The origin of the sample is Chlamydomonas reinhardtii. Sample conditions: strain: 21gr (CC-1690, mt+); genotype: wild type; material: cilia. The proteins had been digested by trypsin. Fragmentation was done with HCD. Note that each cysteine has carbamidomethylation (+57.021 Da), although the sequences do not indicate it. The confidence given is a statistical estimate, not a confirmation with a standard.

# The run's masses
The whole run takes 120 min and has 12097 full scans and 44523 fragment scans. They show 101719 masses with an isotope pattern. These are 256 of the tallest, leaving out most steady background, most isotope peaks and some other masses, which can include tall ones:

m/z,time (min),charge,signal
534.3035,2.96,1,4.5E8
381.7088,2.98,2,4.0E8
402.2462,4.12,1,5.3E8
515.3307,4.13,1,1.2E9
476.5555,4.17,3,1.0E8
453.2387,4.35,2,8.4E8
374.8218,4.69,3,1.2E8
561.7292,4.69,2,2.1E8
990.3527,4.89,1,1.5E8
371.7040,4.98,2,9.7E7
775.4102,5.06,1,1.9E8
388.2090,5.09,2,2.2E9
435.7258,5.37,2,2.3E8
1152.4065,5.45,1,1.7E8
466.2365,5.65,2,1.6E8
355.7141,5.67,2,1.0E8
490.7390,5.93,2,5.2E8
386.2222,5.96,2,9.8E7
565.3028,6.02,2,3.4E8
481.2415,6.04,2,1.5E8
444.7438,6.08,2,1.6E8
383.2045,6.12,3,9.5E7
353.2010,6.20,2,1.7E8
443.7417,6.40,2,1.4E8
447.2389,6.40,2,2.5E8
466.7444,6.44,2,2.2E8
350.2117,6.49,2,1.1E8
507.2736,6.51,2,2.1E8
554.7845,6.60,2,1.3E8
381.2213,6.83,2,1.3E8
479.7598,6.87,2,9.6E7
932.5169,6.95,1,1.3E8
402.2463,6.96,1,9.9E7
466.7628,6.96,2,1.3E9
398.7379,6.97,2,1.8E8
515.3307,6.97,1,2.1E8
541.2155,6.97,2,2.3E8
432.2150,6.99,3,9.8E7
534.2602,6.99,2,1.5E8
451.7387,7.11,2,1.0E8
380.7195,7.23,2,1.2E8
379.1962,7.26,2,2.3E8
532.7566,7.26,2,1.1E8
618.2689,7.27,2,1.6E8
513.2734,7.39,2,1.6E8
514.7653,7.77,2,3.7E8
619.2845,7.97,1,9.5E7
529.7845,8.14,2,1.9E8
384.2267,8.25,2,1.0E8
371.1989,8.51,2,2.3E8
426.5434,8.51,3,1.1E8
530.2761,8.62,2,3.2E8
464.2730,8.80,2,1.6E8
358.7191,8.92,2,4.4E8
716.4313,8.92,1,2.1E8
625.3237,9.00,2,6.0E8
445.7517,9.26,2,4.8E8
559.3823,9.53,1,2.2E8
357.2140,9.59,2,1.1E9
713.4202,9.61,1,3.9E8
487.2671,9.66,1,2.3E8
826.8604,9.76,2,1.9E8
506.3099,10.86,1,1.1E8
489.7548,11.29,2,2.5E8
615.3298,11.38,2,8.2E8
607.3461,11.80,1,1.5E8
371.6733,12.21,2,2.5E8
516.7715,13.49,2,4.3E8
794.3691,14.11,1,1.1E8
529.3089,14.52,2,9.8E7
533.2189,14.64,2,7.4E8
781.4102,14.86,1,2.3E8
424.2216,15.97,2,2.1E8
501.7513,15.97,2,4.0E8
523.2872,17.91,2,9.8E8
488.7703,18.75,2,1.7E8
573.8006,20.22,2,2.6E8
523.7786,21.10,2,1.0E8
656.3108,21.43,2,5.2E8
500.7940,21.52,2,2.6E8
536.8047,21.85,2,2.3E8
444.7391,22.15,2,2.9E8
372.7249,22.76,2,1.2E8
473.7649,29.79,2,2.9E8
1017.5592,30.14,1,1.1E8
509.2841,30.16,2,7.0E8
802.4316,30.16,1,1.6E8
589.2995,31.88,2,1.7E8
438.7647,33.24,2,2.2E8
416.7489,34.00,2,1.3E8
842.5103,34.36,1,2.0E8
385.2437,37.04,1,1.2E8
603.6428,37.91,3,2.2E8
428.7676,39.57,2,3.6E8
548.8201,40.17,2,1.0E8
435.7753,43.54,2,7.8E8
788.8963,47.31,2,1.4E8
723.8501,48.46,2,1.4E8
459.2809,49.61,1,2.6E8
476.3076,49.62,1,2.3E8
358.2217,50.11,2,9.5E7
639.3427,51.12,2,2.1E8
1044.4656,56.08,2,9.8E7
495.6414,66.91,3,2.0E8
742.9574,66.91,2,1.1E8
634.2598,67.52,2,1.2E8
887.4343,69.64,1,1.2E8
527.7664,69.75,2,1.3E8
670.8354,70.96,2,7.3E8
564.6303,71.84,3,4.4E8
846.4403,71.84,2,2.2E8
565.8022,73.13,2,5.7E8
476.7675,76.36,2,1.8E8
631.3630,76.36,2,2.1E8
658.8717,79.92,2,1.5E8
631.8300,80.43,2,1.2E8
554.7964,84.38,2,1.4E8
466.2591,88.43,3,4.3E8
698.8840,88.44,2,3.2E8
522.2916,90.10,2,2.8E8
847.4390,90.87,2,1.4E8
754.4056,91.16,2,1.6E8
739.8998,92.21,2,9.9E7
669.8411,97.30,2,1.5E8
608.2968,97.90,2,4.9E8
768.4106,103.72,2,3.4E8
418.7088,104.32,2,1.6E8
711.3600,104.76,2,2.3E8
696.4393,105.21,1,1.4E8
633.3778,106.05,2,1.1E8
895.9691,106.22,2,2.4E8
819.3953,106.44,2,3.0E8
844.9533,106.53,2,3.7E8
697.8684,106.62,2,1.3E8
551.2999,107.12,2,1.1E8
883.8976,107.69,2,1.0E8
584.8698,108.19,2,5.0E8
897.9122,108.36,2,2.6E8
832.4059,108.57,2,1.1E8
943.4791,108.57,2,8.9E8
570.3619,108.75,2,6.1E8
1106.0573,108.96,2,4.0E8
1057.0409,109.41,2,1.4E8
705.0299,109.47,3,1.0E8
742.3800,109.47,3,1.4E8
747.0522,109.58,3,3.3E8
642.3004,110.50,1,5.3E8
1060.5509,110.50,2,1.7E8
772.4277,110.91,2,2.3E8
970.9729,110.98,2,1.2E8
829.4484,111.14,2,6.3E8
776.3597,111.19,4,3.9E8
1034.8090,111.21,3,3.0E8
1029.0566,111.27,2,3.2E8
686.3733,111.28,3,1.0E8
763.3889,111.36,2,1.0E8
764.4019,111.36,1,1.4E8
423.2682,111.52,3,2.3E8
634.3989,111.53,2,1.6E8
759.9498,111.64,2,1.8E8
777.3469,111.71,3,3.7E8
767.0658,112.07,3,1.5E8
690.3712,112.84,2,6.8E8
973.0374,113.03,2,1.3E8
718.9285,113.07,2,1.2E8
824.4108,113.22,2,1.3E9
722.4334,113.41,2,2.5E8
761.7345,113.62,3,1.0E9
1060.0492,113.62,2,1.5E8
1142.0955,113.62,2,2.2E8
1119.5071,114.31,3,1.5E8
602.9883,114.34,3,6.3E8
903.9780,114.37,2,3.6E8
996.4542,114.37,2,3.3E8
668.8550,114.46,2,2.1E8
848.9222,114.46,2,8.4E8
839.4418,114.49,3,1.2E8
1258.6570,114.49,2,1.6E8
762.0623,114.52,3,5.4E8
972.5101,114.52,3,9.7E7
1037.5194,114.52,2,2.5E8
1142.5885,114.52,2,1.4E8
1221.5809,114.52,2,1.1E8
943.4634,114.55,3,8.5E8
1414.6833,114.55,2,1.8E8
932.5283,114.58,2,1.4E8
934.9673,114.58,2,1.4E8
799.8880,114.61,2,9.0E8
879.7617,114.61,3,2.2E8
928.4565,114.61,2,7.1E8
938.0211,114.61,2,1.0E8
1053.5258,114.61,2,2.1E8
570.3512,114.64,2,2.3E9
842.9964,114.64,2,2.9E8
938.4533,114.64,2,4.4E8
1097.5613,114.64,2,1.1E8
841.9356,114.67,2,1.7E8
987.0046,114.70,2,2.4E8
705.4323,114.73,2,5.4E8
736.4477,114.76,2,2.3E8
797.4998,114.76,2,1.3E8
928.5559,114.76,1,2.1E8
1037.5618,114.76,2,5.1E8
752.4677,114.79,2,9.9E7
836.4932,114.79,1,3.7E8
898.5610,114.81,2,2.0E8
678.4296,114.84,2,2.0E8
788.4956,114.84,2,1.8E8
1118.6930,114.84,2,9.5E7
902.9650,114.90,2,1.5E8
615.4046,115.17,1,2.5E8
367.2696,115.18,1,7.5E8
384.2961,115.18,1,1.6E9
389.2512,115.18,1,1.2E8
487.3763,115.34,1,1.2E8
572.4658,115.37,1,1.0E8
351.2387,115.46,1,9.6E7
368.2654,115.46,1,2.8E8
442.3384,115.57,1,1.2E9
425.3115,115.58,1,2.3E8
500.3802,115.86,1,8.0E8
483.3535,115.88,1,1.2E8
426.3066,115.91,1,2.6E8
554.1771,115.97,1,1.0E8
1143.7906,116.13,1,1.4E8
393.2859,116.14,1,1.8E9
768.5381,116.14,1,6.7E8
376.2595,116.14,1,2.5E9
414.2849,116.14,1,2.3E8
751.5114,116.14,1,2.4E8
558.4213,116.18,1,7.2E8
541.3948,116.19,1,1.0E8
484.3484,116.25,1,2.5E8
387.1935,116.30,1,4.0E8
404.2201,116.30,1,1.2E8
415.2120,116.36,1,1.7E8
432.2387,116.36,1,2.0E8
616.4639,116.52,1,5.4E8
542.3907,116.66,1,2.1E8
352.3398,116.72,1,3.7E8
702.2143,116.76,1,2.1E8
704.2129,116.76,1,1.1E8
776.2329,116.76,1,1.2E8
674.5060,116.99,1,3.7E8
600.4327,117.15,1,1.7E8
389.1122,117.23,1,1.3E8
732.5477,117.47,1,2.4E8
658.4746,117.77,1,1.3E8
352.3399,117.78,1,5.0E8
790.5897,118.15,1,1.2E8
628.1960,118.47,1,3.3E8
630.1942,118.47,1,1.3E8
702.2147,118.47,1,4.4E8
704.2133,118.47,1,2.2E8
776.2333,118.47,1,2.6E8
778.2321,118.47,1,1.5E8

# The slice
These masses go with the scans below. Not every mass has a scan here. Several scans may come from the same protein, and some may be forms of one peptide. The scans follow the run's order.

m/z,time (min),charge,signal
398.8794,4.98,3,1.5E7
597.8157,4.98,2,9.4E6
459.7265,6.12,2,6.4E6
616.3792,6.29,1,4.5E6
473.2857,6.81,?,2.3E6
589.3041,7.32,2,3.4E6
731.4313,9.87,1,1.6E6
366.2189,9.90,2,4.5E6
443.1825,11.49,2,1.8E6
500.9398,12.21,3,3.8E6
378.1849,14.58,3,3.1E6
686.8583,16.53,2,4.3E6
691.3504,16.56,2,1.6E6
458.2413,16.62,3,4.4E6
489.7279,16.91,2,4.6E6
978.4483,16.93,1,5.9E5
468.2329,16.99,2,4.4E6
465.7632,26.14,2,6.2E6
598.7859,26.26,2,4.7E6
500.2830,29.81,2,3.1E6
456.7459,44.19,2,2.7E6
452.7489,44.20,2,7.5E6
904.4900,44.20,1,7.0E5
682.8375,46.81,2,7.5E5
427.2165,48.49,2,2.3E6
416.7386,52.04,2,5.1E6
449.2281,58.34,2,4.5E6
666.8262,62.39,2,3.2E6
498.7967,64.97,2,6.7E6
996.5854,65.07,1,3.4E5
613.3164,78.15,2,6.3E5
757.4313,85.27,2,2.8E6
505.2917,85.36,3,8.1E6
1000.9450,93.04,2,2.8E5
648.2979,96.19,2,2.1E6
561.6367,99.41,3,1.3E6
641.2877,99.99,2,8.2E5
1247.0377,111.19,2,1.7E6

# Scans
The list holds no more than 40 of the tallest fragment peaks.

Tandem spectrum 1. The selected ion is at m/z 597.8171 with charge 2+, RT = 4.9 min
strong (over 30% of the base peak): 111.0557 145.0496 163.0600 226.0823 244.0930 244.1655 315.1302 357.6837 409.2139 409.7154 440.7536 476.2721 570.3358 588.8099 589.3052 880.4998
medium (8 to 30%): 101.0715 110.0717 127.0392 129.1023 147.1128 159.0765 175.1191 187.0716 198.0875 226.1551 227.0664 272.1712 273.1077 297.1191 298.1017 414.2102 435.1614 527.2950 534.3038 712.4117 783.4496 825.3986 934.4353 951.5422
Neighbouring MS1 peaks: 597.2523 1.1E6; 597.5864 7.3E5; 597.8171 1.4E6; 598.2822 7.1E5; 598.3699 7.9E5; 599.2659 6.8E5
Sequence: QDAPASRPQPK
Certainty: very strong
Runners-up: nothing close
From: Uncharacterized protein (CHLRE_11g482001v5, A0A2K3D8S7)
Fragment assignments:
101.0715,a1
129.1023,y1-H2O
147.1128,y1
159.0765,internal AS
187.0716,internal DA
226.0823,b2-H2O
226.1551,y2-H2O
227.0664,b2-NH3
244.0930,b2
244.1655,y2
297.1191,b3-H2O
298.1017,b3-NH3
315.1302,b3
440.7536,y8(2+)
476.2721,y9(2+)
588.8099,p-H2O(2+)
589.3052,p-NH3(2+)
712.4117,y6
783.4496,y7
880.4998,y8
934.4353,b9-NH3
951.5422,y9

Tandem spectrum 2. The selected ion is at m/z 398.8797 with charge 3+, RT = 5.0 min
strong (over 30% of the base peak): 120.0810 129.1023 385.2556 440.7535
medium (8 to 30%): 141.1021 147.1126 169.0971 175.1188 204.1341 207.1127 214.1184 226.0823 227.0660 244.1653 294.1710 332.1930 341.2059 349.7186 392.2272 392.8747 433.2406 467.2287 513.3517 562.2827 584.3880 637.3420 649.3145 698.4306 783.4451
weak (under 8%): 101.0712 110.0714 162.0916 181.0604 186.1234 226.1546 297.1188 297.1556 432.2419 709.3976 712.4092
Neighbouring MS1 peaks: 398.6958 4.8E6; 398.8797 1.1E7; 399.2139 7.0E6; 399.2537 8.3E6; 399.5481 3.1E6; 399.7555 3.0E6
Same neutral mass as scan 1, in a different charge state and at about the same time. Shared peaks include scan 1's y1, y2, y6, y7 and y8(2+).
Sequence: QDAPASRPQPK
Certainty: very strong
Runners-up: nothing close
From: Uncharacterized protein (CHLRE_11g482001v5, A0A2K3D8S7)
Fragment assignments:
101.0712,a1
129.1023,y1-H2O
147.1126,y1
226.0823,b2-H2O
226.1546,y2-H2O
227.0660,b2-NH3
244.1653,y2
294.1710,y8(3+)
297.1188,b3-H2O
392.2272,y7(2+)
392.8747,p-H2O(3+)
432.2419,y8-NH3(2+)
440.7535,y8(2+)
467.2287,b9-H2O(2+)
637.3420,internal PASRPQ
712.4092,y6
783.4451,y7

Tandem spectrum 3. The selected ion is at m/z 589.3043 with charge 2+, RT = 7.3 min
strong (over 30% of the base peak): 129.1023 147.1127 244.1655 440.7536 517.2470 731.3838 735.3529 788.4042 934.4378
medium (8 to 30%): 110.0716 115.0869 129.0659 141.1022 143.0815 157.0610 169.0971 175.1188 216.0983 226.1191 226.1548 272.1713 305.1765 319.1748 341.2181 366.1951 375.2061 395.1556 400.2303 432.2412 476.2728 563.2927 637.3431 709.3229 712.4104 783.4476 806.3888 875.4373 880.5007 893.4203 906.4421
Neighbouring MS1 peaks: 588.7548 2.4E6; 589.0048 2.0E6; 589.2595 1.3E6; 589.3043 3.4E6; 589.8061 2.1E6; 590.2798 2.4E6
Relative to scan 2, this peptide measures about 17.02 Da lighter. Shared peaks include scan 2's y1, y2, y6, y7 and y8(2+).
Sequence: [-17.0265]-QDAPASRPQPK
Certainty: very strong
Runners-up: nothing close
From: Uncharacterized protein (CHLRE_11g482001v5, A0A2K3D8S7)
Fragment assignments:
129.1023,y1-H2O
141.1022,internal AP-CO
147.1127,y1
169.0971,internal AP
226.1191,internal PQ
226.1548,y2-H2O
244.1655,y2
395.1556,b4
432.2412,y8-NH3(2+)
440.7536,y8(2+)
476.2728,y9(2+)
637.3431,internal PASRPQ
709.3229,b7
712.4104,y6
783.4476,y7
880.5007,y8
906.4421,a9
934.4378,b9
Probably mixed in: AAGSSAFAGGGGGGR, 2+, precursor 590.28. Ions: b2 143.0815, y1 175.1188, y7 517.2470, y9 735.3529, y10 806.3888, y11 893.4203

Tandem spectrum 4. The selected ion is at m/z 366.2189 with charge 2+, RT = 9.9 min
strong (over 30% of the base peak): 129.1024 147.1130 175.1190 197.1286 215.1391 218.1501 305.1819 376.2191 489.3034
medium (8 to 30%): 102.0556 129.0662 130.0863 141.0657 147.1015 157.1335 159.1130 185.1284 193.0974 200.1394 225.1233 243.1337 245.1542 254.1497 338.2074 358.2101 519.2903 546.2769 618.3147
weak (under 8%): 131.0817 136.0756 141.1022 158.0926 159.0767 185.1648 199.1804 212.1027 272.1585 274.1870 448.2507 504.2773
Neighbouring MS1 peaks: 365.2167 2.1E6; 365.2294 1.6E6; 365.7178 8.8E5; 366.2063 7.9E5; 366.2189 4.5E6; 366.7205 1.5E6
Sequence: ELLASAK
Certainty: very strong
Runners-up: nothing close
From: Uncharacterized protein (CHLRE_11g482001v5, A0A2K3D8S7)
Fragment assignments:
102.0556,a1
129.1024,y1-H2O
130.0863,y1-NH3
131.0817,internal AS-CO
141.0657,internal AS-H2O
147.1130,y1
157.1335,internal LA-CO
159.0767,internal AS
185.1284,internal LA
200.1394,y2-H2O
215.1391,a2
218.1501,y2
225.1233,b2-H2O
243.1337,b2
245.1542,y5(2+)
254.1497,internal LAS-H2O
272.1585,internal LAS
305.1819,y3
338.2074,b3-H2O
358.2101,y4-H2O
376.2191,y4
489.3034,y5

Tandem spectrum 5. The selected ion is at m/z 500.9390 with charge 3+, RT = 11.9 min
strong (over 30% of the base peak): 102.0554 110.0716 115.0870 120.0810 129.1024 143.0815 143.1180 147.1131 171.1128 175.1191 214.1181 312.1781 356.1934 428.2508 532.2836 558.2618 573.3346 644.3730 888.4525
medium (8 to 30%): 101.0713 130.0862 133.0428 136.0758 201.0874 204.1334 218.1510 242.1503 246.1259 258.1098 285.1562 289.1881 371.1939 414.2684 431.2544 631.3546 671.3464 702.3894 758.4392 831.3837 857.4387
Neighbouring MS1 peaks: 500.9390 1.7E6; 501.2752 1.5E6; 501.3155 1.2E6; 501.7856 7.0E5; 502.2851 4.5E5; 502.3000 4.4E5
Sequence: KKAEEEAAAAAAAAAK
Certainty: strong
Runners-up: nothing close
From: Uncharacterized protein (CHLRE_11g482001v5, A0A2K3D8S7)
Fragment assignments:
102.0554,E immonium
129.1024,b2(2+)
130.0862,y1-NH3
147.1131,y1
214.1181,internal AAA
218.1510,y2
285.1562,internal AAAA
289.1881,y3
573.3346,y7
644.3730,y8
857.4387,b8

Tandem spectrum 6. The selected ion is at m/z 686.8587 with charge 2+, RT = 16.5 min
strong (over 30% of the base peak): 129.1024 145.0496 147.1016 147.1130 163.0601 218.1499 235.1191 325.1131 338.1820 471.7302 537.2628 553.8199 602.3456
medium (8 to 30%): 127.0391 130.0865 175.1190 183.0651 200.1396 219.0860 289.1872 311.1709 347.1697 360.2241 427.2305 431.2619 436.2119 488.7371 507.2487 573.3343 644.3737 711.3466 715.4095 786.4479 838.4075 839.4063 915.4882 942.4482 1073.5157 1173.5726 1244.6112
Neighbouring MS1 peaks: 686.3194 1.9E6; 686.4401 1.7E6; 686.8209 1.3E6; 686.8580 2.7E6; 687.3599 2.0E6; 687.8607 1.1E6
Compared with scan 5, the neutral mass is about 128.09 Da lighter. The peaks in common include that scan's y1, y2, y3, y7 and y8.
Sequence: KAEEEAAAAAAAAAK
Certainty: very strong
Runners-up: nothing close
From: Uncharacterized protein (CHLRE_11g482001v5, A0A2K3D8S7)
Fragment assignments:
129.1024,y1-H2O
130.0865,y1-NH3
147.1130,y1
200.1396,b2
218.1499,y2
289.1872,y3
311.1709,b3-H2O
360.2241,y4
431.2619,y5
436.2119,b9(2+)
471.7302,b10(2+)
507.2487,b11(2+)
573.3343,y7
644.3737,y8
715.4095,y9
786.4479,y10
915.4882,y11
942.4482,b10
1173.5726,y13
1244.6112,y14

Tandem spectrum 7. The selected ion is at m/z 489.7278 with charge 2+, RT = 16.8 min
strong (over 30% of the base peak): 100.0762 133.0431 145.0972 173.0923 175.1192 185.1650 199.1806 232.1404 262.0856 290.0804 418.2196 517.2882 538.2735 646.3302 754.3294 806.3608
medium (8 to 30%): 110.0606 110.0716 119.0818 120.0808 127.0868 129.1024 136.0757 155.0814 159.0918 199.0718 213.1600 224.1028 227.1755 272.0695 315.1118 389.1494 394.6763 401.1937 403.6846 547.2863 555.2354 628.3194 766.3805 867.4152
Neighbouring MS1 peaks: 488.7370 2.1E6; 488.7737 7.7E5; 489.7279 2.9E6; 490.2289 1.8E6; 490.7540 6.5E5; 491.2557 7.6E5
Sequence: ATCEVWGR
Certainty: very strong
Runners-up: nothing close
From: Uncharacterized protein (CHLRE_11g482001v5, A0A2K3D8S7)
Fragment assignments:
133.0431,C(cam) immonium
145.0972,a2
155.0814,b2-H2O
159.0918,W immonium
173.0923,b2
175.1192,y1
232.1404,y2
262.0856,internal TC
272.0695,internal CE-H2O
290.0804,internal CE
315.1118,b3-H2O
389.1494,internal CEV
394.6763,y6-H2O(2+)
401.1937,y3-NH3
403.6846,y6(2+)
418.2196,y3
517.2882,y4
628.3194,y5-H2O
646.3302,y5
806.3608,y6

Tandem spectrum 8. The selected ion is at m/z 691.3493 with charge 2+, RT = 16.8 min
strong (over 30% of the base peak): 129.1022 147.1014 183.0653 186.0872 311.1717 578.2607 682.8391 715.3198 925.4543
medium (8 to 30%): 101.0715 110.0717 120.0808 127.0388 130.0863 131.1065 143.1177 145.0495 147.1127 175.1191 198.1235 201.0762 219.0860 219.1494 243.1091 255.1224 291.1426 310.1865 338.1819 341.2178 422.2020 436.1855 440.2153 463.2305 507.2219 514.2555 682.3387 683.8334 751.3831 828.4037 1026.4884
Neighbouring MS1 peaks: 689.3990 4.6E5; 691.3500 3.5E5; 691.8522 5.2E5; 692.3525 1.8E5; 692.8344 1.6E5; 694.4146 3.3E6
Sequence: QGGITPLHAACEK
Certainty: very strong
Runners-up: nothing close
From: Uncharacterized protein (CHLRE_11g482001v5, A0A2K3D8S7)
Fragment assignments:
101.0715,a1
110.0717,H immonium
129.1022,y1-H2O
130.0863,y1-NH3
147.1127,y1
186.0872,b2
243.1091,b3
338.1819,b4-H2O
436.1855,y3
440.2153,b5-NH3
463.2305,y8(2+)
507.2219,y4
578.2607,y5
682.3387,p-H2O(2+)
682.8391,p-NH3(2+)
715.3198,y6
828.4037,y7
925.4543,y8

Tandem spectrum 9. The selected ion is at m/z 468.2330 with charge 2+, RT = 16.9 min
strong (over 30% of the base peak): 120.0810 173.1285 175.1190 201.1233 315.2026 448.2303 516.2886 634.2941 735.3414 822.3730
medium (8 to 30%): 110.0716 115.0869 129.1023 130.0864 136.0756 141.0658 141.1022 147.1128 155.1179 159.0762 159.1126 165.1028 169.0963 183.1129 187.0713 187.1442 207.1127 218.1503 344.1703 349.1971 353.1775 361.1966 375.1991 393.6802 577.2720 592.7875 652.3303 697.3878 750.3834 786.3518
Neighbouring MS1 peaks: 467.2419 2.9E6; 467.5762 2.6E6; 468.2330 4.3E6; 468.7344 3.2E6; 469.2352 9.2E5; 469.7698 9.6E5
Sequence: LSTGESWR
Certainty: very strong
Runners-up: nothing close
From: SAM domain-containing protein (CHLRE_01g004550v5, A0A2K3E531)
Fragment assignments:
141.0658,internal TG-H2O
159.0762,internal TG
173.1285,a2
175.1190,y1
183.1129,b2-H2O
187.0713,internal GE
201.1233,b2
344.1703,y2-NH3
361.1966,y2
448.2303,y3
577.2720,y4
634.2941,y5
735.3414,y6
822.3730,y7

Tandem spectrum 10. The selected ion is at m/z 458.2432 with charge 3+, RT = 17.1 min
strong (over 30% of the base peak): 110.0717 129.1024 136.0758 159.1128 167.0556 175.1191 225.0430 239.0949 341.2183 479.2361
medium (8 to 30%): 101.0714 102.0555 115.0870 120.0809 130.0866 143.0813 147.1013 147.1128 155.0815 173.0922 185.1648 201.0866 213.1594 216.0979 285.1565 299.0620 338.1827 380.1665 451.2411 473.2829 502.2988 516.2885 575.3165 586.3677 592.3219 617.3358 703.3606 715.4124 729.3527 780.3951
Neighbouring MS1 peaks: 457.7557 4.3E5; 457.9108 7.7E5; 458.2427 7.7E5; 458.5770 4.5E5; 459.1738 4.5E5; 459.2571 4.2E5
Sequence: KAEEEAAAAAAAAAK
Certainty: strong
Runners-up: nothing close
From: Uncharacterized protein (CHLRE_11g482001v5, A0A2K3D8S7)
Fragment assignments:
102.0555,E immonium
129.1024,y1-H2O
130.0866,y1-NH3
147.1128,y1
502.2988,y6
715.4124,y9
729.3527,b7
Probably mixed in: HGQGVLYTNVQR, 3+, precursor 457.91. Ions: y1 175.1191, b4 380.1665, b5 479.2361, y4 516.2885, b6 592.3219, y5 617.3358, y6 780.3951

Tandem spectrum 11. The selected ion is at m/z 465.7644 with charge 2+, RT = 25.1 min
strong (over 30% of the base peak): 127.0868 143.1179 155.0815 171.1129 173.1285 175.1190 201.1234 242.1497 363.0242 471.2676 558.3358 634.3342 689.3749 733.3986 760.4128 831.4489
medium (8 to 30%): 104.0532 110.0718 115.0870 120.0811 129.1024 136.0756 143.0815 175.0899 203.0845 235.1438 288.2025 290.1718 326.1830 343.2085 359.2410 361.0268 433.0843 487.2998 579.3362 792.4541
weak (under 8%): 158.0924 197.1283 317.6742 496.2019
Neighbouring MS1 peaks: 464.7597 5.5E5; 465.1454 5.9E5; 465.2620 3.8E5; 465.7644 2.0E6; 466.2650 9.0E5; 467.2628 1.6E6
Sequence: VAAMAQALR
Certainty: very strong
Runners-up: nothing close
From: SAM domain-containing protein (CHLRE_01g004550v5, A0A2K3E531)
Fragment assignments:
104.0532,M immonium
115.0870,internal AA-CO
143.0815,internal AA
143.1179,a2
158.0924,y1-NH3
171.1129,b2
175.0899,internal AM-CO
175.1190,y1
203.0845,internal AM
242.1497,b3
288.2025,y2
359.2410,y3
487.2998,y4
558.3358,y5
689.3749,y6
760.4128,y7
831.4489,y8

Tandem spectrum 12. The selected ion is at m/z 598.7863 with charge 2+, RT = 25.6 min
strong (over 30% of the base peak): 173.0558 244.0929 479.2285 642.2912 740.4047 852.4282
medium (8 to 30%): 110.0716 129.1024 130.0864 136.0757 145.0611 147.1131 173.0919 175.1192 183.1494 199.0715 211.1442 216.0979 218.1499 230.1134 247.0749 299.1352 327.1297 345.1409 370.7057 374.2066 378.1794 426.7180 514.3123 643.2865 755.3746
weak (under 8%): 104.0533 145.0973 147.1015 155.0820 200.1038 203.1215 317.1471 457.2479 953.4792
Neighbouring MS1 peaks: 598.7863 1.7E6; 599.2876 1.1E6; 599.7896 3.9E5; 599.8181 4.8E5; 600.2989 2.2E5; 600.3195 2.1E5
Sequence: DGATPLYTCAK
Certainty: very strong
Runners-up: nothing close
From: Uncharacterized protein (CHLRE_11g482001v5, A0A2K3D8S7)
Fragment assignments:
129.1024,y1-H2O
130.0864,y1-NH3
136.0757,Y immonium
145.0611,a2
145.0973,internal AT-CO
147.1131,y1
155.0820,internal AT-H2O
173.0558,b2
173.0919,internal AT
183.1494,internal PL-CO
211.1442,internal PL
216.0979,a3
218.1499,y2
230.1134,internal GAT
244.0929,b3
317.1471,a4
327.1297,b4-H2O
345.1409,b4
374.2066,internal PLY
378.1794,y3
426.7180,y7(2+)
479.2285,y4
642.2912,y5
755.3746,y6
852.4282,y7
953.4792,y8

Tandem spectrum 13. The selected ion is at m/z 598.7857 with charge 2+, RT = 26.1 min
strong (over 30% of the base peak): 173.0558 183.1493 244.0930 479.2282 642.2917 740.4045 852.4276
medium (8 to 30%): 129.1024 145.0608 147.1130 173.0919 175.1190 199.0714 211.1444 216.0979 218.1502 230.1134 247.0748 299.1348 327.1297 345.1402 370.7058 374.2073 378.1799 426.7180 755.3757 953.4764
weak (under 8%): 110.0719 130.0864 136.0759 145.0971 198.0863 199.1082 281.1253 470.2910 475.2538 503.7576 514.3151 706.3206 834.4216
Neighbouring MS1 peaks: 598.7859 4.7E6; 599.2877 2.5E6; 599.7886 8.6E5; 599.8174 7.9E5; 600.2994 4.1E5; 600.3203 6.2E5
The same precursor as scan 12. Shared peaks include that scan's y2, y3, y4, y5, y6, y7, y7(2+) and y8.
Sequence: DGATPLYTCAK
Certainty: very strong
Runners-up: nothing close
From: Uncharacterized protein (CHLRE_11g482001v5, A0A2K3D8S7)
Fragment assignments:
129.1024,y1-H2O
130.0864,y1-NH3
136.0759,Y immonium
145.0608,a2
145.0971,internal AT-CO
147.1130,y1
173.0558,b2
173.0919,internal AT
183.1493,internal PL-CO
199.1082,internal TP
211.1444,internal PL
216.0979,a3
218.1502,y2
230.1134,internal GAT
244.0930,b3
327.1297,b4-H2O
345.1402,b4
374.2073,internal PLY
378.1799,y3
426.7180,y7(2+)
475.2538,internal TPLY
479.2282,y4
503.7576,y9-H2O(2+)
642.2917,y5
706.3206,internal PLYTCA
755.3757,y6
834.4216,y7-H2O
852.4276,y7
953.4764,y8

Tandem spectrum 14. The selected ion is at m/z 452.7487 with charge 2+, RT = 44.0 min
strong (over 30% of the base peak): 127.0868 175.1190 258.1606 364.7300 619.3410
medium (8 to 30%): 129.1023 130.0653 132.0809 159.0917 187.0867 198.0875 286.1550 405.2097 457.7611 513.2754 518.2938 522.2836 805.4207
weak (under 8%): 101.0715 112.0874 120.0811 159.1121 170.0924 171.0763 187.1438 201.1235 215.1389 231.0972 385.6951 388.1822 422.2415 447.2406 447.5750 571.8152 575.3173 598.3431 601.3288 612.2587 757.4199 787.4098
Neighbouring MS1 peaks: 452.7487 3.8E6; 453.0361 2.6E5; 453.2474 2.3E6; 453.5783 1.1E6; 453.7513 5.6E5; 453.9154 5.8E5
Sequence: VWTLTER
Certainty: very strong
Runners-up: nothing close
From: Uncharacterized protein (CHLRE_11g482001v5, A0A2K3D8S7)
Fragment assignments:
112.0874,R-NH3 immonium
159.0917,W immonium
175.1190,y1
187.1438,internal TL-CO
215.1389,internal TL
231.0972,internal TE
258.1606,a2
286.1550,b2
388.1822,y3-NH3
405.2097,y3
518.2938,y4
601.3288,b5
619.3410,y5
787.4098,y6-H2O
805.4207,y6

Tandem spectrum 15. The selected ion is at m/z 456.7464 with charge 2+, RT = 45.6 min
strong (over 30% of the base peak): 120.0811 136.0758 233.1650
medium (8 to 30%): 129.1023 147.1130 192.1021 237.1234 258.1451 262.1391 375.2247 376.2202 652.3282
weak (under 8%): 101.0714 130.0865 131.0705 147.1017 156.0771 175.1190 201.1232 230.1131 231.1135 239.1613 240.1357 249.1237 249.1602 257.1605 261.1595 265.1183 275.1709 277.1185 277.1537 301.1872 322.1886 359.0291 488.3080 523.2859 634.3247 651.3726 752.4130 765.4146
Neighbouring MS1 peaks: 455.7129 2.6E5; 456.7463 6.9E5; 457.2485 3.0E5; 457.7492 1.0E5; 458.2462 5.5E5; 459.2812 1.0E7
Sequence: FIEFTQK
Certainty: very strong
Runners-up: nothing close
From: SAM domain-containing protein (CHLRE_01g004550v5, A0A2K3E531)
Fragment assignments:
101.0714,Q immonium
120.0811,F immonium
129.1023,y1-H2O
130.0865,y1-NH3
147.1130,y1
230.1131,internal TQ
231.1135,internal FT-H2O
233.1650,a2
249.1237,internal FT
257.1605,y2-H2O
258.1451,y2-NH3
261.1595,b2
275.1709,y2
277.1185,internal EF
376.2202,y3
523.2859,y4
634.3247,y5-H2O
652.3282,y5
765.4146,y6

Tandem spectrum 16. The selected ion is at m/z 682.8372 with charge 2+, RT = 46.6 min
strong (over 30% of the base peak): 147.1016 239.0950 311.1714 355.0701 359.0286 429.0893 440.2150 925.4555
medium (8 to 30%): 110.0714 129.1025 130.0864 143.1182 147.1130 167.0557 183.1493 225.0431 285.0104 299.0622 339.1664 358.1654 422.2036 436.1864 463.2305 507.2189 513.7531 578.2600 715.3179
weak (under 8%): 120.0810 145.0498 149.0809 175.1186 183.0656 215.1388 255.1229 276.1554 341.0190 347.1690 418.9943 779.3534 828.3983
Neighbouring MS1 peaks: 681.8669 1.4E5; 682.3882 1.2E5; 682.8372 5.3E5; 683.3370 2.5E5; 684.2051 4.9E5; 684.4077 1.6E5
Relative to scan 8, the neutral mass is about 17.02 Da lighter. Shared peaks include scan 8's y1, y3, y4, y5, y6, y7, y8 and y8(2+).
Sequence: [-17.0265]-QGGITPLHAACEK
Certainty: very strong
Runners-up: nothing close
From: Uncharacterized protein (CHLRE_11g482001v5, A0A2K3D8S7)
Fragment assignments:
110.0714,H immonium
129.1025,y1-H2O
130.0864,y1-NH3
147.1130,y1
276.1554,y2
311.1714,a4
339.1664,b4
358.1654,y6(2+)
422.2036,b5-H2O
436.1864,y3
440.2150,b5
463.2305,y8(2+)
507.2189,y4
513.7531,y9(2+)
578.2600,y5
715.3179,y6
828.3983,y7
925.4555,y8

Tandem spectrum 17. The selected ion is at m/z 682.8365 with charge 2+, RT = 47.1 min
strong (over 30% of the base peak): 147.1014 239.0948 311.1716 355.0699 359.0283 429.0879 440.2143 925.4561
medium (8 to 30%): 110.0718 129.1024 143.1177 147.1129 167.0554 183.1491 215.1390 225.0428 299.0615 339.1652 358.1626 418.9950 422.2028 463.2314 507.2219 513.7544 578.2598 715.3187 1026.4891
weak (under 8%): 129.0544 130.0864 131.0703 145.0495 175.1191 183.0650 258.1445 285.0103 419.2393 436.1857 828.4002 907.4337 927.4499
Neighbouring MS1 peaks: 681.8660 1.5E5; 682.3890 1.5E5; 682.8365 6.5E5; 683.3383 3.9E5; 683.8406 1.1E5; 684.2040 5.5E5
The same precursor as scan 16. The peaks in common include that scan's y4, y5, y6, y6(2+), y7, y8, y8(2+) and y9(2+).
Sequence: [-17.0265]-QGGITPLHAACEK
Certainty: very strong
Runners-up: nothing close
From: Uncharacterized protein (CHLRE_11g482001v5, A0A2K3D8S7)
Fragment assignments:
110.0718,H immonium
129.1024,y1-H2O
130.0864,y1-NH3
147.1129,y1
258.1445,y2-H2O
311.1716,a4
339.1652,b4
358.1626,y6(2+)
419.2393,internal PLHA
422.2028,b5-H2O
436.1857,y3
440.2143,b5
463.2314,y8(2+)
507.2219,y4
513.7544,y9(2+)
578.2598,y5
715.3187,y6
828.4002,y7
925.4561,y8

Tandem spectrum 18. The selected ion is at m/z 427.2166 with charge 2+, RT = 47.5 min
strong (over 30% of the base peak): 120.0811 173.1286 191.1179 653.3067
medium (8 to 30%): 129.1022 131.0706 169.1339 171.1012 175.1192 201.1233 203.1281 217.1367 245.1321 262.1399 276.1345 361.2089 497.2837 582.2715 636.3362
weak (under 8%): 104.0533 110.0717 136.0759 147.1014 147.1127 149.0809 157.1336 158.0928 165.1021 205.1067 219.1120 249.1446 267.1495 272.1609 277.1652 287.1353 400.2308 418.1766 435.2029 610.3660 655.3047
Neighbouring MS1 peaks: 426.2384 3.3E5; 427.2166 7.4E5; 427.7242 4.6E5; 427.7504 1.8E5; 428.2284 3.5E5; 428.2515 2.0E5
Sequence: SLAFMER
Certainty: very strong
Runners-up: nothing close
From: SAM domain-containing protein (CHLRE_01g004550v5, A0A2K3E531)
Fragment assignments:
104.0533,M immonium
120.0811,F immonium
158.0928,y1-NH3
173.1286,a2
175.1192,y1
191.1179,internal AF-CO
201.1233,b2
219.1120,internal AF
272.1609,b3
287.1353,y2-NH3
418.1766,y3-NH3
435.2029,y3
582.2715,y4
653.3067,y5

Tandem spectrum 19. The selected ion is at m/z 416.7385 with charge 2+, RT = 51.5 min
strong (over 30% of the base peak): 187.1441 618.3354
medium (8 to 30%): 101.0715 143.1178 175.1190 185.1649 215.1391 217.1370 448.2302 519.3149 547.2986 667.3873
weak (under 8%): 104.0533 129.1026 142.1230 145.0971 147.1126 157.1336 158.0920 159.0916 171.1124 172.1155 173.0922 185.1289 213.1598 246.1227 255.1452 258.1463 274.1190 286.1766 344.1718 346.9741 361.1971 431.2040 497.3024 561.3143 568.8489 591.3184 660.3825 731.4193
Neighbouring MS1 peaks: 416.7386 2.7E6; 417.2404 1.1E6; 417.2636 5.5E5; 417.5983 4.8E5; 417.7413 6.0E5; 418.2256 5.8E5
Sequence: TLAVSWR
Certainty: very strong
Runners-up: nothing close
From: Uncharacterized protein (CHLRE_11g482001v5, A0A2K3D8S7)
Fragment assignments:
143.1178,internal AV-CO
157.1336,internal LA-CO
158.0920,y1-NH3
159.0916,W immonium
171.1124,internal AV
175.1190,y1
185.1289,internal LA
187.1441,a2
215.1391,b2
246.1227,internal SW-CO
258.1463,internal AVS
274.1190,internal SW
286.1766,b3
344.1718,y2-NH3
361.1971,y2
431.2040,y3-NH3
448.2302,y3
547.2986,y4
618.3354,y5
731.4193,y6

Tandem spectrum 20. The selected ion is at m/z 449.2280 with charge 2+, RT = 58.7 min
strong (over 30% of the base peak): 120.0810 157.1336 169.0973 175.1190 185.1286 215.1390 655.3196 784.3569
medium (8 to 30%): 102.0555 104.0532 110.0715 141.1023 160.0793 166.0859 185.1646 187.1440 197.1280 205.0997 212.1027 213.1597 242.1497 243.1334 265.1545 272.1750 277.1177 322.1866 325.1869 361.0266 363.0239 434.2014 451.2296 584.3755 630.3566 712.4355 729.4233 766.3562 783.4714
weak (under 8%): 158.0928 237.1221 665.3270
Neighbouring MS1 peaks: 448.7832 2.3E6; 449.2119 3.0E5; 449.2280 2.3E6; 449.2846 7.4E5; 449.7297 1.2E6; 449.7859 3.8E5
Sequence: IEGFFER
Certainty: very strong
Runners-up: nothing close
From: SAM domain-containing protein (CHLRE_01g004550v5, A0A2K3E531)
Fragment assignments:
102.0555,E immonium
120.0810,F immonium
158.0928,y1-NH3
175.1190,y1
215.1390,a2
243.1334,b2
434.2014,y3-NH3
451.2296,y3
655.3196,y5
766.3562,y6-H2O
784.3569,y6

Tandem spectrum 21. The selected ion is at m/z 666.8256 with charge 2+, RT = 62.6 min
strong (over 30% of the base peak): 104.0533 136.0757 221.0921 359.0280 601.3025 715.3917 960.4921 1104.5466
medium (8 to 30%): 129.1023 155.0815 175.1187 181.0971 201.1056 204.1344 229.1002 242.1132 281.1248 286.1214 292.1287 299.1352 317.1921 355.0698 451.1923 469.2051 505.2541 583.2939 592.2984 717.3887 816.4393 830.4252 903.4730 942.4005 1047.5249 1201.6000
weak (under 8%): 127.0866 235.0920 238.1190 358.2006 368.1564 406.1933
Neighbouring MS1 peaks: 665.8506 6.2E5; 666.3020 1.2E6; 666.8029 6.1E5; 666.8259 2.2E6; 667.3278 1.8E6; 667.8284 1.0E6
Sequence: MPGSGSTPLGMAAR
Certainty: very strong
Runners-up: nothing close
From: Uncharacterized protein (CHLRE_11g482001v5, A0A2K3D8S7)
Fragment assignments:
104.0533,M immonium
127.0866,internal PG-CO
155.0815,internal PG
175.1187,y1
201.1056,a2
229.1002,b2
242.1132,internal PGS
286.1214,b3
299.1352,internal PGSG
317.1921,y3
358.2006,y7(2+)
505.2541,y5
592.2984,y13-H2O(2+)
601.3025,y13(2+)
715.3917,y7
816.4393,y8
903.4730,y9
960.4921,y10
1047.5249,y11
1104.5466,y12
1201.6000,y13

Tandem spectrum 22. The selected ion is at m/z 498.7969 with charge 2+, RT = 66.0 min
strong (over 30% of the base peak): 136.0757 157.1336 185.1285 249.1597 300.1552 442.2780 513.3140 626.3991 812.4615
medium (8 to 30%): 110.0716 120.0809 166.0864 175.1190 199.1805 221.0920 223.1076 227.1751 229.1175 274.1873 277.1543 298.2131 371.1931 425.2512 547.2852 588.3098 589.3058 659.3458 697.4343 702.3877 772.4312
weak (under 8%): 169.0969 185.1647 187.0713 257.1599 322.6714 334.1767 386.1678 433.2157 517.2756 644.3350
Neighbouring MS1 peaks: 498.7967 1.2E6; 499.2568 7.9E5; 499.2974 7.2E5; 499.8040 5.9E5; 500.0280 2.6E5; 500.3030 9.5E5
Sequence: ALDALAPAVR
Certainty: very strong
Runners-up: nothing close
From: Uncharacterized protein (CHLRE_11g482001v5, A0A2K3D8S7)
Fragment assignments:
157.1336,a2
169.0969,internal AP
175.1190,y1
185.1285,b2
187.0713,internal DA
229.1175,internal LD
257.1599,y5(2+)
274.1873,y2
300.1552,b3
371.1931,b4
425.2512,y4-NH3
442.2780,y4
513.3140,y5
626.3991,y6
697.4343,y7
812.4615,y8

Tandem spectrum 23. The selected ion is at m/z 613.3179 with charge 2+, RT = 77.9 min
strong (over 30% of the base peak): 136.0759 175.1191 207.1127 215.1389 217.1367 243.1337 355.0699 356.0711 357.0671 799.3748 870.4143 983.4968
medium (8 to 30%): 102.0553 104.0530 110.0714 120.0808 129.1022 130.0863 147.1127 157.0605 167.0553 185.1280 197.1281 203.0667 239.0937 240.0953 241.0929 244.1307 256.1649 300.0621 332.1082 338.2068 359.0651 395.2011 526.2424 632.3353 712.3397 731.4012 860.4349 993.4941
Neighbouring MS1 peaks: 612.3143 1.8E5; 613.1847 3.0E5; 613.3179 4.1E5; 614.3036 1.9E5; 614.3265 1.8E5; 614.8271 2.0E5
Sequence: EILASSVMYGR
Certainty: very strong
Runners-up: nothing close
From: SAM domain-containing protein (CHLRE_01g004550v5, A0A2K3E531)
Fragment assignments:
102.0553,a1
104.0530,M immonium
136.0759,Y immonium
175.1191,y1
185.1280,internal LA
215.1389,a2
243.1337,b2
338.2068,b3-H2O
395.2011,y3
526.2424,y4
712.3397,y6
799.3748,y7
870.4143,y8
983.4968,y9

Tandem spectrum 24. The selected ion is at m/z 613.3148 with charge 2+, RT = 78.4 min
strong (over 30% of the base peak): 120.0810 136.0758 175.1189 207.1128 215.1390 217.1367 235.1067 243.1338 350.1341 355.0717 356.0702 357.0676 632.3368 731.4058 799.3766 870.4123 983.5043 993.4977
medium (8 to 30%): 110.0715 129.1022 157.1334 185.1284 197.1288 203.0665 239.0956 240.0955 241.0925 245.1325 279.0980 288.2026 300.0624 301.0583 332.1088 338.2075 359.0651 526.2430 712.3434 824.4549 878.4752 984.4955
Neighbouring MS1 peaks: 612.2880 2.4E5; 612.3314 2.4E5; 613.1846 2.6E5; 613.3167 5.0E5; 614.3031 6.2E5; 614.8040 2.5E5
Same precursor as scan 23. Shared peaks include that scan's b2, y1, y4, y6, y7, y8 and y9.
Sequence: EILASSVMYGR
Certainty: very strong
Runners-up: nothing close
From: SAM domain-containing protein (CHLRE_01g004550v5, A0A2K3E531)
Fragment assignments:
136.0758,Y immonium
175.1189,y1
215.1390,a2
243.1338,b2
338.2075,b3-H2O
526.2430,y4
712.3434,y6
799.3766,y7
870.4123,y8
983.5043,y9

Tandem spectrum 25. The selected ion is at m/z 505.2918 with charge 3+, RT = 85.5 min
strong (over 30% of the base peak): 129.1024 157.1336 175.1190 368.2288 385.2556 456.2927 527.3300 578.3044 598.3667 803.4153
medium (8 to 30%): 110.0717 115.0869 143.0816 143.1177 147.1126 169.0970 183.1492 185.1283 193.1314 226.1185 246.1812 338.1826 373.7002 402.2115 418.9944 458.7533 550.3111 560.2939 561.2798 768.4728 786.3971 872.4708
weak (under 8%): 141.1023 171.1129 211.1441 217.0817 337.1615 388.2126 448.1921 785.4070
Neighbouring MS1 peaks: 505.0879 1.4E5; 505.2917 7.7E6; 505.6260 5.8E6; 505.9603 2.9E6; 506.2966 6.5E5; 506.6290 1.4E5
Sequence: QAHAGLPAGLAAAPLR
Certainty: very strong
Runners-up: nothing close
From: Uncharacterized protein (CHLRE_11g482001v5, A0A2K3D8S7)
Fragment assignments:
110.0717,H immonium
115.0869,internal AA-CO
141.1023,internal PA-CO
143.0816,internal AA
143.1177,internal GL-CO
157.1336,internal LA-CO
169.0970,internal PA
171.1129,internal GL
175.1190,y1
183.1492,internal LP-CO
185.1283,internal LA
193.1314,y3(2+)
211.1441,internal LP
226.1185,internal PAG
337.1615,b3
338.1826,b7(2+)
368.2288,y3-NH3
373.7002,b8(2+)
385.2556,y3
402.2115,b9(2+)
448.1921,b5-NH3
456.2927,y4
458.7533,b10(2+)
527.3300,y5
550.3111,a6
560.2939,b6-H2O
561.2798,b6-NH3
578.3044,b6
598.3667,y6
768.4728,y8
785.4070,b9-H2O
803.4153,b9

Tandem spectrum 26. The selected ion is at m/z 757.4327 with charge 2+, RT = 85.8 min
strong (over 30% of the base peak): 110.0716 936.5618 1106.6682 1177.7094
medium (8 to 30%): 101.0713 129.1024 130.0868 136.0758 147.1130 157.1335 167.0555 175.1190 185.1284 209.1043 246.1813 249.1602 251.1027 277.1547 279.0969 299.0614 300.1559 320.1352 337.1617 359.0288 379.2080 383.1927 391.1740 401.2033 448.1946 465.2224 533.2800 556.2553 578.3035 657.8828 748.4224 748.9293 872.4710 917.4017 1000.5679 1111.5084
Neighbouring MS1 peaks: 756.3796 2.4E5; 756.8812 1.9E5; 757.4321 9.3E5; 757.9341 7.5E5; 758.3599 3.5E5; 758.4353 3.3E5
Same neutral mass as scan 25, at another charge and at about the same time. The peaks in common include that scan's b3, b6 and y1.
Sequence: QAHAGLPAGLAAAPLR
Certainty: strong
Runners-up: nothing close
From: Uncharacterized protein (CHLRE_11g482001v5, A0A2K3D8S7)
Fragment assignments:
101.0713,a1
110.0716,H immonium
157.1335,internal LA-CO
175.1190,y1
185.1284,internal LA
209.1043,internal AH
320.1352,b3-NH3
337.1617,b3
379.2080,internal HAGL
391.1740,b4-NH3
448.1946,b5-NH3
465.2224,b5
578.3035,b6
657.8828,y14(2+)
748.4224,p-H2O(2+)
748.9293,p-H2O(2+) M+1
936.5618,y10
1106.6682,y12
1177.7094,y13

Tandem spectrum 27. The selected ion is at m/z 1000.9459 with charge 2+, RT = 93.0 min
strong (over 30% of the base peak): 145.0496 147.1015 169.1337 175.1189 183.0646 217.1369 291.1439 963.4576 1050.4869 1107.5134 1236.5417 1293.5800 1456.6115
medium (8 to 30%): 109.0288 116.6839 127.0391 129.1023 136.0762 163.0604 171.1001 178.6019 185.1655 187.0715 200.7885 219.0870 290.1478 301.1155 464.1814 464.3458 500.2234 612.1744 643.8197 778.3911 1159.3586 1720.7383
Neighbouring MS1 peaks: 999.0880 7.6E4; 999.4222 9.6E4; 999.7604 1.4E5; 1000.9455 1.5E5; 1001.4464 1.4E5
Sequence: IMGGGEYGEGSGGANNFLDR
Certainty: strong
Runners-up: nothing close
From: SAM domain-containing protein (CHLRE_01g004550v5, A0A2K3E531)
Fragment assignments:
136.0762,Y immonium
175.1189,y1
187.0715,internal GE
217.1369,a2
290.1478,y2
301.1155,internal GGGE
778.3911,y6
963.4576,y9
1050.4869,y10
1107.5134,y11
1236.5417,y12
1293.5800,y13

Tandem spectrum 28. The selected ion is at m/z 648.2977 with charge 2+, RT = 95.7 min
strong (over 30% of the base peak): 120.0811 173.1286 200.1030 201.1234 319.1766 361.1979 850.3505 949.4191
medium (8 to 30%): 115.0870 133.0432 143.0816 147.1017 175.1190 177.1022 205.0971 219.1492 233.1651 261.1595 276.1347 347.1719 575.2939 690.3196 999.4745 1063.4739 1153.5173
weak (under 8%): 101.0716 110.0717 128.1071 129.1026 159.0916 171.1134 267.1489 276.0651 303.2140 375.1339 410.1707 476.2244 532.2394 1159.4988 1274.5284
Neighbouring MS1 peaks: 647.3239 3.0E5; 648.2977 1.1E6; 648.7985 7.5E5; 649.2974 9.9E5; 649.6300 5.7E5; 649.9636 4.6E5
Sequence: AAGFVCDVDWR
Certainty: very strong
Runners-up: nothing close
From: SAM domain-containing protein (CHLRE_01g004550v5, A0A2K3E531)
Fragment assignments:
115.0870,a2
120.0811,F immonium
133.0432,C(cam) immonium
143.0816,b2
159.0916,W immonium
175.1190,y1
177.1022,internal GF-CO
200.1030,b3
205.0971,internal GF
276.0651,internal CD
276.1347,internal AGF
319.1766,a4
347.1719,b4
361.1979,y2
375.1339,internal VCD
476.2244,y3
575.2939,y4
690.3196,y5
850.3505,y6
949.4191,y7
1153.5173,y9

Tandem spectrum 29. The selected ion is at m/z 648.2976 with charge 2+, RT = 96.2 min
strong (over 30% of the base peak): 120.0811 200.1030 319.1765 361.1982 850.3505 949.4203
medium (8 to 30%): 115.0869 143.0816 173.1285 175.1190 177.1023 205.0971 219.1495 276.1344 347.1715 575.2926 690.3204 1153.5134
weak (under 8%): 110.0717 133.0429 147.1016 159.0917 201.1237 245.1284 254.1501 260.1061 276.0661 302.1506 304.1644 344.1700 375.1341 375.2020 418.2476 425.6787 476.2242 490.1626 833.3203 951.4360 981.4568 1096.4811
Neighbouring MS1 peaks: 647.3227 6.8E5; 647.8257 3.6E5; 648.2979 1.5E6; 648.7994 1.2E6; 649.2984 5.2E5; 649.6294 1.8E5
The same precursor as scan 28. Shared peaks include that scan's y1, y2, y3, y4, y5, y6, y7 and y9.
Sequence: AAGFVCDVDWR
Certainty: very strong
Runners-up: nothing close
From: SAM domain-containing protein (CHLRE_01g004550v5, A0A2K3E531)
Fragment assignments:
115.0869,a2
120.0811,F immonium
133.0429,C(cam) immonium
143.0816,b2
159.0917,W immonium
175.1190,y1
177.1023,internal GF-CO
200.1030,b3
205.0971,internal GF
260.1061,internal VC
276.0661,internal CD
276.1344,internal AGF
304.1644,internal GFV
319.1765,a4
344.1700,y2-NH3
347.1715,b4
361.1982,y2
375.1341,internal VCD
375.2020,internal AGFV
425.6787,y6(2+)
476.2242,y3
490.1626,internal CDVD
575.2926,y4
690.3204,y5
833.3203,y6-NH3
850.3505,y6
949.4203,y7
1096.4811,y8
1153.5134,y9

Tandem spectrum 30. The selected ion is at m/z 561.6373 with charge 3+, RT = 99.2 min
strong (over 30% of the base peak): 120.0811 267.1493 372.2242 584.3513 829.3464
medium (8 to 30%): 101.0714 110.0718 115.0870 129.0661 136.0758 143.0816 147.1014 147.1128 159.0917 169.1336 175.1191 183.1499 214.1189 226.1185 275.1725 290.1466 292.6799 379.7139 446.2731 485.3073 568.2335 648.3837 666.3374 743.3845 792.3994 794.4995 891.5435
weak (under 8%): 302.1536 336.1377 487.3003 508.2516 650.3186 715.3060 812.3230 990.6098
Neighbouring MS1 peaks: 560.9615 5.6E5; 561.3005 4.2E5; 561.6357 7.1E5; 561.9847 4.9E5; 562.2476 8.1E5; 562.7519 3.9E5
Sequence: WLHQTLGAQYLPGAK
Certainty: strong
Runners-up: nothing close
From: SAM domain-containing protein (CHLRE_01g004550v5, A0A2K3E531)
Fragment assignments:
101.0714,Q immonium
110.0718,H immonium
136.0758,Y immonium
147.1128,y1
159.0917,W immonium
226.1185,internal PGA
275.1725,y3
372.2242,y4
485.3073,y5
666.3374,b5

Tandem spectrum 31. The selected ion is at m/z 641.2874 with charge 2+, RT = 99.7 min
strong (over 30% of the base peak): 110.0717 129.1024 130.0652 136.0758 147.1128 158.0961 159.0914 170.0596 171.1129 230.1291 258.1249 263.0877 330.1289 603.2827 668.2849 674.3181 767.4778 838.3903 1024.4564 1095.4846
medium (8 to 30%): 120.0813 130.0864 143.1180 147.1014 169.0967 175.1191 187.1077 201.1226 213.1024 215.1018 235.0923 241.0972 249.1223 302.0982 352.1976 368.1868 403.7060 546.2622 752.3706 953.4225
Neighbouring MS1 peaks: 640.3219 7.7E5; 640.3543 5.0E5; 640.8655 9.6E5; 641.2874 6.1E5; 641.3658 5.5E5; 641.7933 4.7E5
Sequence: WAADGLGSMMSR
Certainty: strong
Runners-up: nothing close
From: SAM domain-containing protein (CHLRE_01g004550v5, A0A2K3E531)
Fragment assignments:
159.0914,W immonium
175.1191,y1
230.1291,a2
258.1249,b2
668.2849,y6
838.3903,y8
953.4225,y9
1024.4564,y10
1095.4846,y11

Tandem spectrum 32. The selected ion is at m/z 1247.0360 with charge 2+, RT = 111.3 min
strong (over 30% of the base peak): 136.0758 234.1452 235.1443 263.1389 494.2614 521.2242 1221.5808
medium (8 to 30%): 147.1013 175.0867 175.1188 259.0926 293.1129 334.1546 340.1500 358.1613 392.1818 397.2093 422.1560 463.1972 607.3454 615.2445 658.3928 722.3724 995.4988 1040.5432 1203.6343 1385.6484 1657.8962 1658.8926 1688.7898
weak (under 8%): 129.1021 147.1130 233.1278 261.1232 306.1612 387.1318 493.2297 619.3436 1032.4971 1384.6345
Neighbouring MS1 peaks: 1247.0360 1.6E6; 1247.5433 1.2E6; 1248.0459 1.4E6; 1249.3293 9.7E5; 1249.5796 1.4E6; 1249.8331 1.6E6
Sequence: VYEEVDGDSDYPECLDLPYSK
Certainty: very strong
Runners-up: nothing close
From: Uncharacterized protein (CHLRE_11g482001v5, A0A2K3D8S7)
Fragment assignments:
129.1021,y1-H2O
136.0758,Y immonium
147.1130,y1
233.1278,internal YP-CO
234.1452,y2
235.1443,a2
259.0926,internal EE
261.1232,internal YP
263.1389,b2
293.1129,internal YE
340.1500,internal EEV-H2O
358.1613,internal EEV
387.1318,internal PEC
392.1818,b3
397.2093,y3
422.1560,internal YEE
493.2297,a4
494.2614,y4
521.2242,b4
607.3454,y5
615.2445,internal PECLD
722.3724,y6
1221.5808,y10
1384.6345,y11
1385.6484,y11 M+1

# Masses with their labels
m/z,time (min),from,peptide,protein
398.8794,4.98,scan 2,QDAPASRPQPK,Uncharacterized protein (A0A2K3D8S7)
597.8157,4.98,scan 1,QDAPASRPQPK,Uncharacterized protein (A0A2K3D8S7)
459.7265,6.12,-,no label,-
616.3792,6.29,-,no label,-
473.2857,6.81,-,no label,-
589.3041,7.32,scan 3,[-17.0265]-QDAPASRPQPK,Uncharacterized protein (A0A2K3D8S7)
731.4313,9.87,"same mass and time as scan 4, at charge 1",ELLASAK,Uncharacterized protein (A0A2K3D8S7)
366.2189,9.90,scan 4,ELLASAK,Uncharacterized protein (A0A2K3D8S7)
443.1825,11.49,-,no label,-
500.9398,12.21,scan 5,KKAEEEAAAAAAAAAK,Uncharacterized protein (A0A2K3D8S7)
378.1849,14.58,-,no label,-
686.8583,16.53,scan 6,KAEEEAAAAAAAAAK,Uncharacterized protein (A0A2K3D8S7)
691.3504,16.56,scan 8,QGGITPLHAACEK,Uncharacterized protein (A0A2K3D8S7)
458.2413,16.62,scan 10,KAEEEAAAAAAAAAK,Uncharacterized protein (A0A2K3D8S7)
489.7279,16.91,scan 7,ATCEVWGR,Uncharacterized protein (A0A2K3D8S7)
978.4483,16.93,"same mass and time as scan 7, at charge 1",ATCEVWGR,Uncharacterized protein (A0A2K3D8S7)
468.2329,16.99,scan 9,LSTGESWR,SAM domain-containing protein (A0A2K3E531)
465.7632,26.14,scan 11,VAAMAQALR,SAM domain-containing protein (A0A2K3E531)
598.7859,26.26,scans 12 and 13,DGATPLYTCAK,Uncharacterized protein (A0A2K3D8S7)
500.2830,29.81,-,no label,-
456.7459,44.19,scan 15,FIEFTQK,SAM domain-containing protein (A0A2K3E531)
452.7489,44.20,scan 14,VWTLTER,Uncharacterized protein (A0A2K3D8S7)
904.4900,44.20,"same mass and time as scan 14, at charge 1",VWTLTER,Uncharacterized protein (A0A2K3D8S7)
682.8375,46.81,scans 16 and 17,[-17.0265]-QGGITPLHAACEK,Uncharacterized protein (A0A2K3D8S7)
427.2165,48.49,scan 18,SLAFMER,SAM domain-containing protein (A0A2K3E531)
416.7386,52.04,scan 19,TLAVSWR,Uncharacterized protein (A0A2K3D8S7)
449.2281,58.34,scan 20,IEGFFER,SAM domain-containing protein (A0A2K3E531)
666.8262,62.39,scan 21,MPGSGSTPLGMAAR,Uncharacterized protein (A0A2K3D8S7)
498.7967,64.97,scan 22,ALDALAPAVR,Uncharacterized protein (A0A2K3D8S7)
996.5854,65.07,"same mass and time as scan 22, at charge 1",ALDALAPAVR,Uncharacterized protein (A0A2K3D8S7)
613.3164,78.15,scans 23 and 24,EILASSVMYGR,SAM domain-containing protein (A0A2K3E531)
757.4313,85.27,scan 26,QAHAGLPAGLAAAPLR,Uncharacterized protein (A0A2K3D8S7)
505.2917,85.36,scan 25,QAHAGLPAGLAAAPLR,Uncharacterized protein (A0A2K3D8S7)
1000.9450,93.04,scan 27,IMGGGEYGEGSGGANNFLDR,SAM domain-containing protein (A0A2K3E531)
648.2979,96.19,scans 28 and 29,AAGFVCDVDWR,SAM domain-containing protein (A0A2K3E531)
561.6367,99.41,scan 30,WLHQTLGAQYLPGAK,SAM domain-containing protein (A0A2K3E531)
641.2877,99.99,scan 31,WAADGLGSMMSR,SAM domain-containing protein (A0A2K3E531)
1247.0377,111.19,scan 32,VYEEVDGDSDYPECLDLPYSK,Uncharacterized protein (A0A2K3D8S7)

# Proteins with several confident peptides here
- Scans 1, 2, 3, 4, 5, 6, 7, 8, 10, 12, 13, 14, 16, 17, 19, 21, 22, 25, 26 and 32: 13 peptides of Uncharacterized protein (CHLRE_11g482001v5, A0A2K3D8S7). These scans cover residues 33-43, 108-123, 289-314, 329-364, 474-480, 519-525, 745-755, 810-822 and 915-928 of its 1101 residues.
- Scans 9, 11, 15, 18, 20, 23, 24, 27, 28, 29, 30 and 31: 10 peptides of SAM domain-containing protein (CHLRE_01g004550v5, A0A2K3E531). These scans cover residues 900-919, 989-996, 1014-1029, 1048-1062, 1125-1135, 1140-1151, 1226-1232, 1260-1266 and 1291-1301 of its 1306 residues.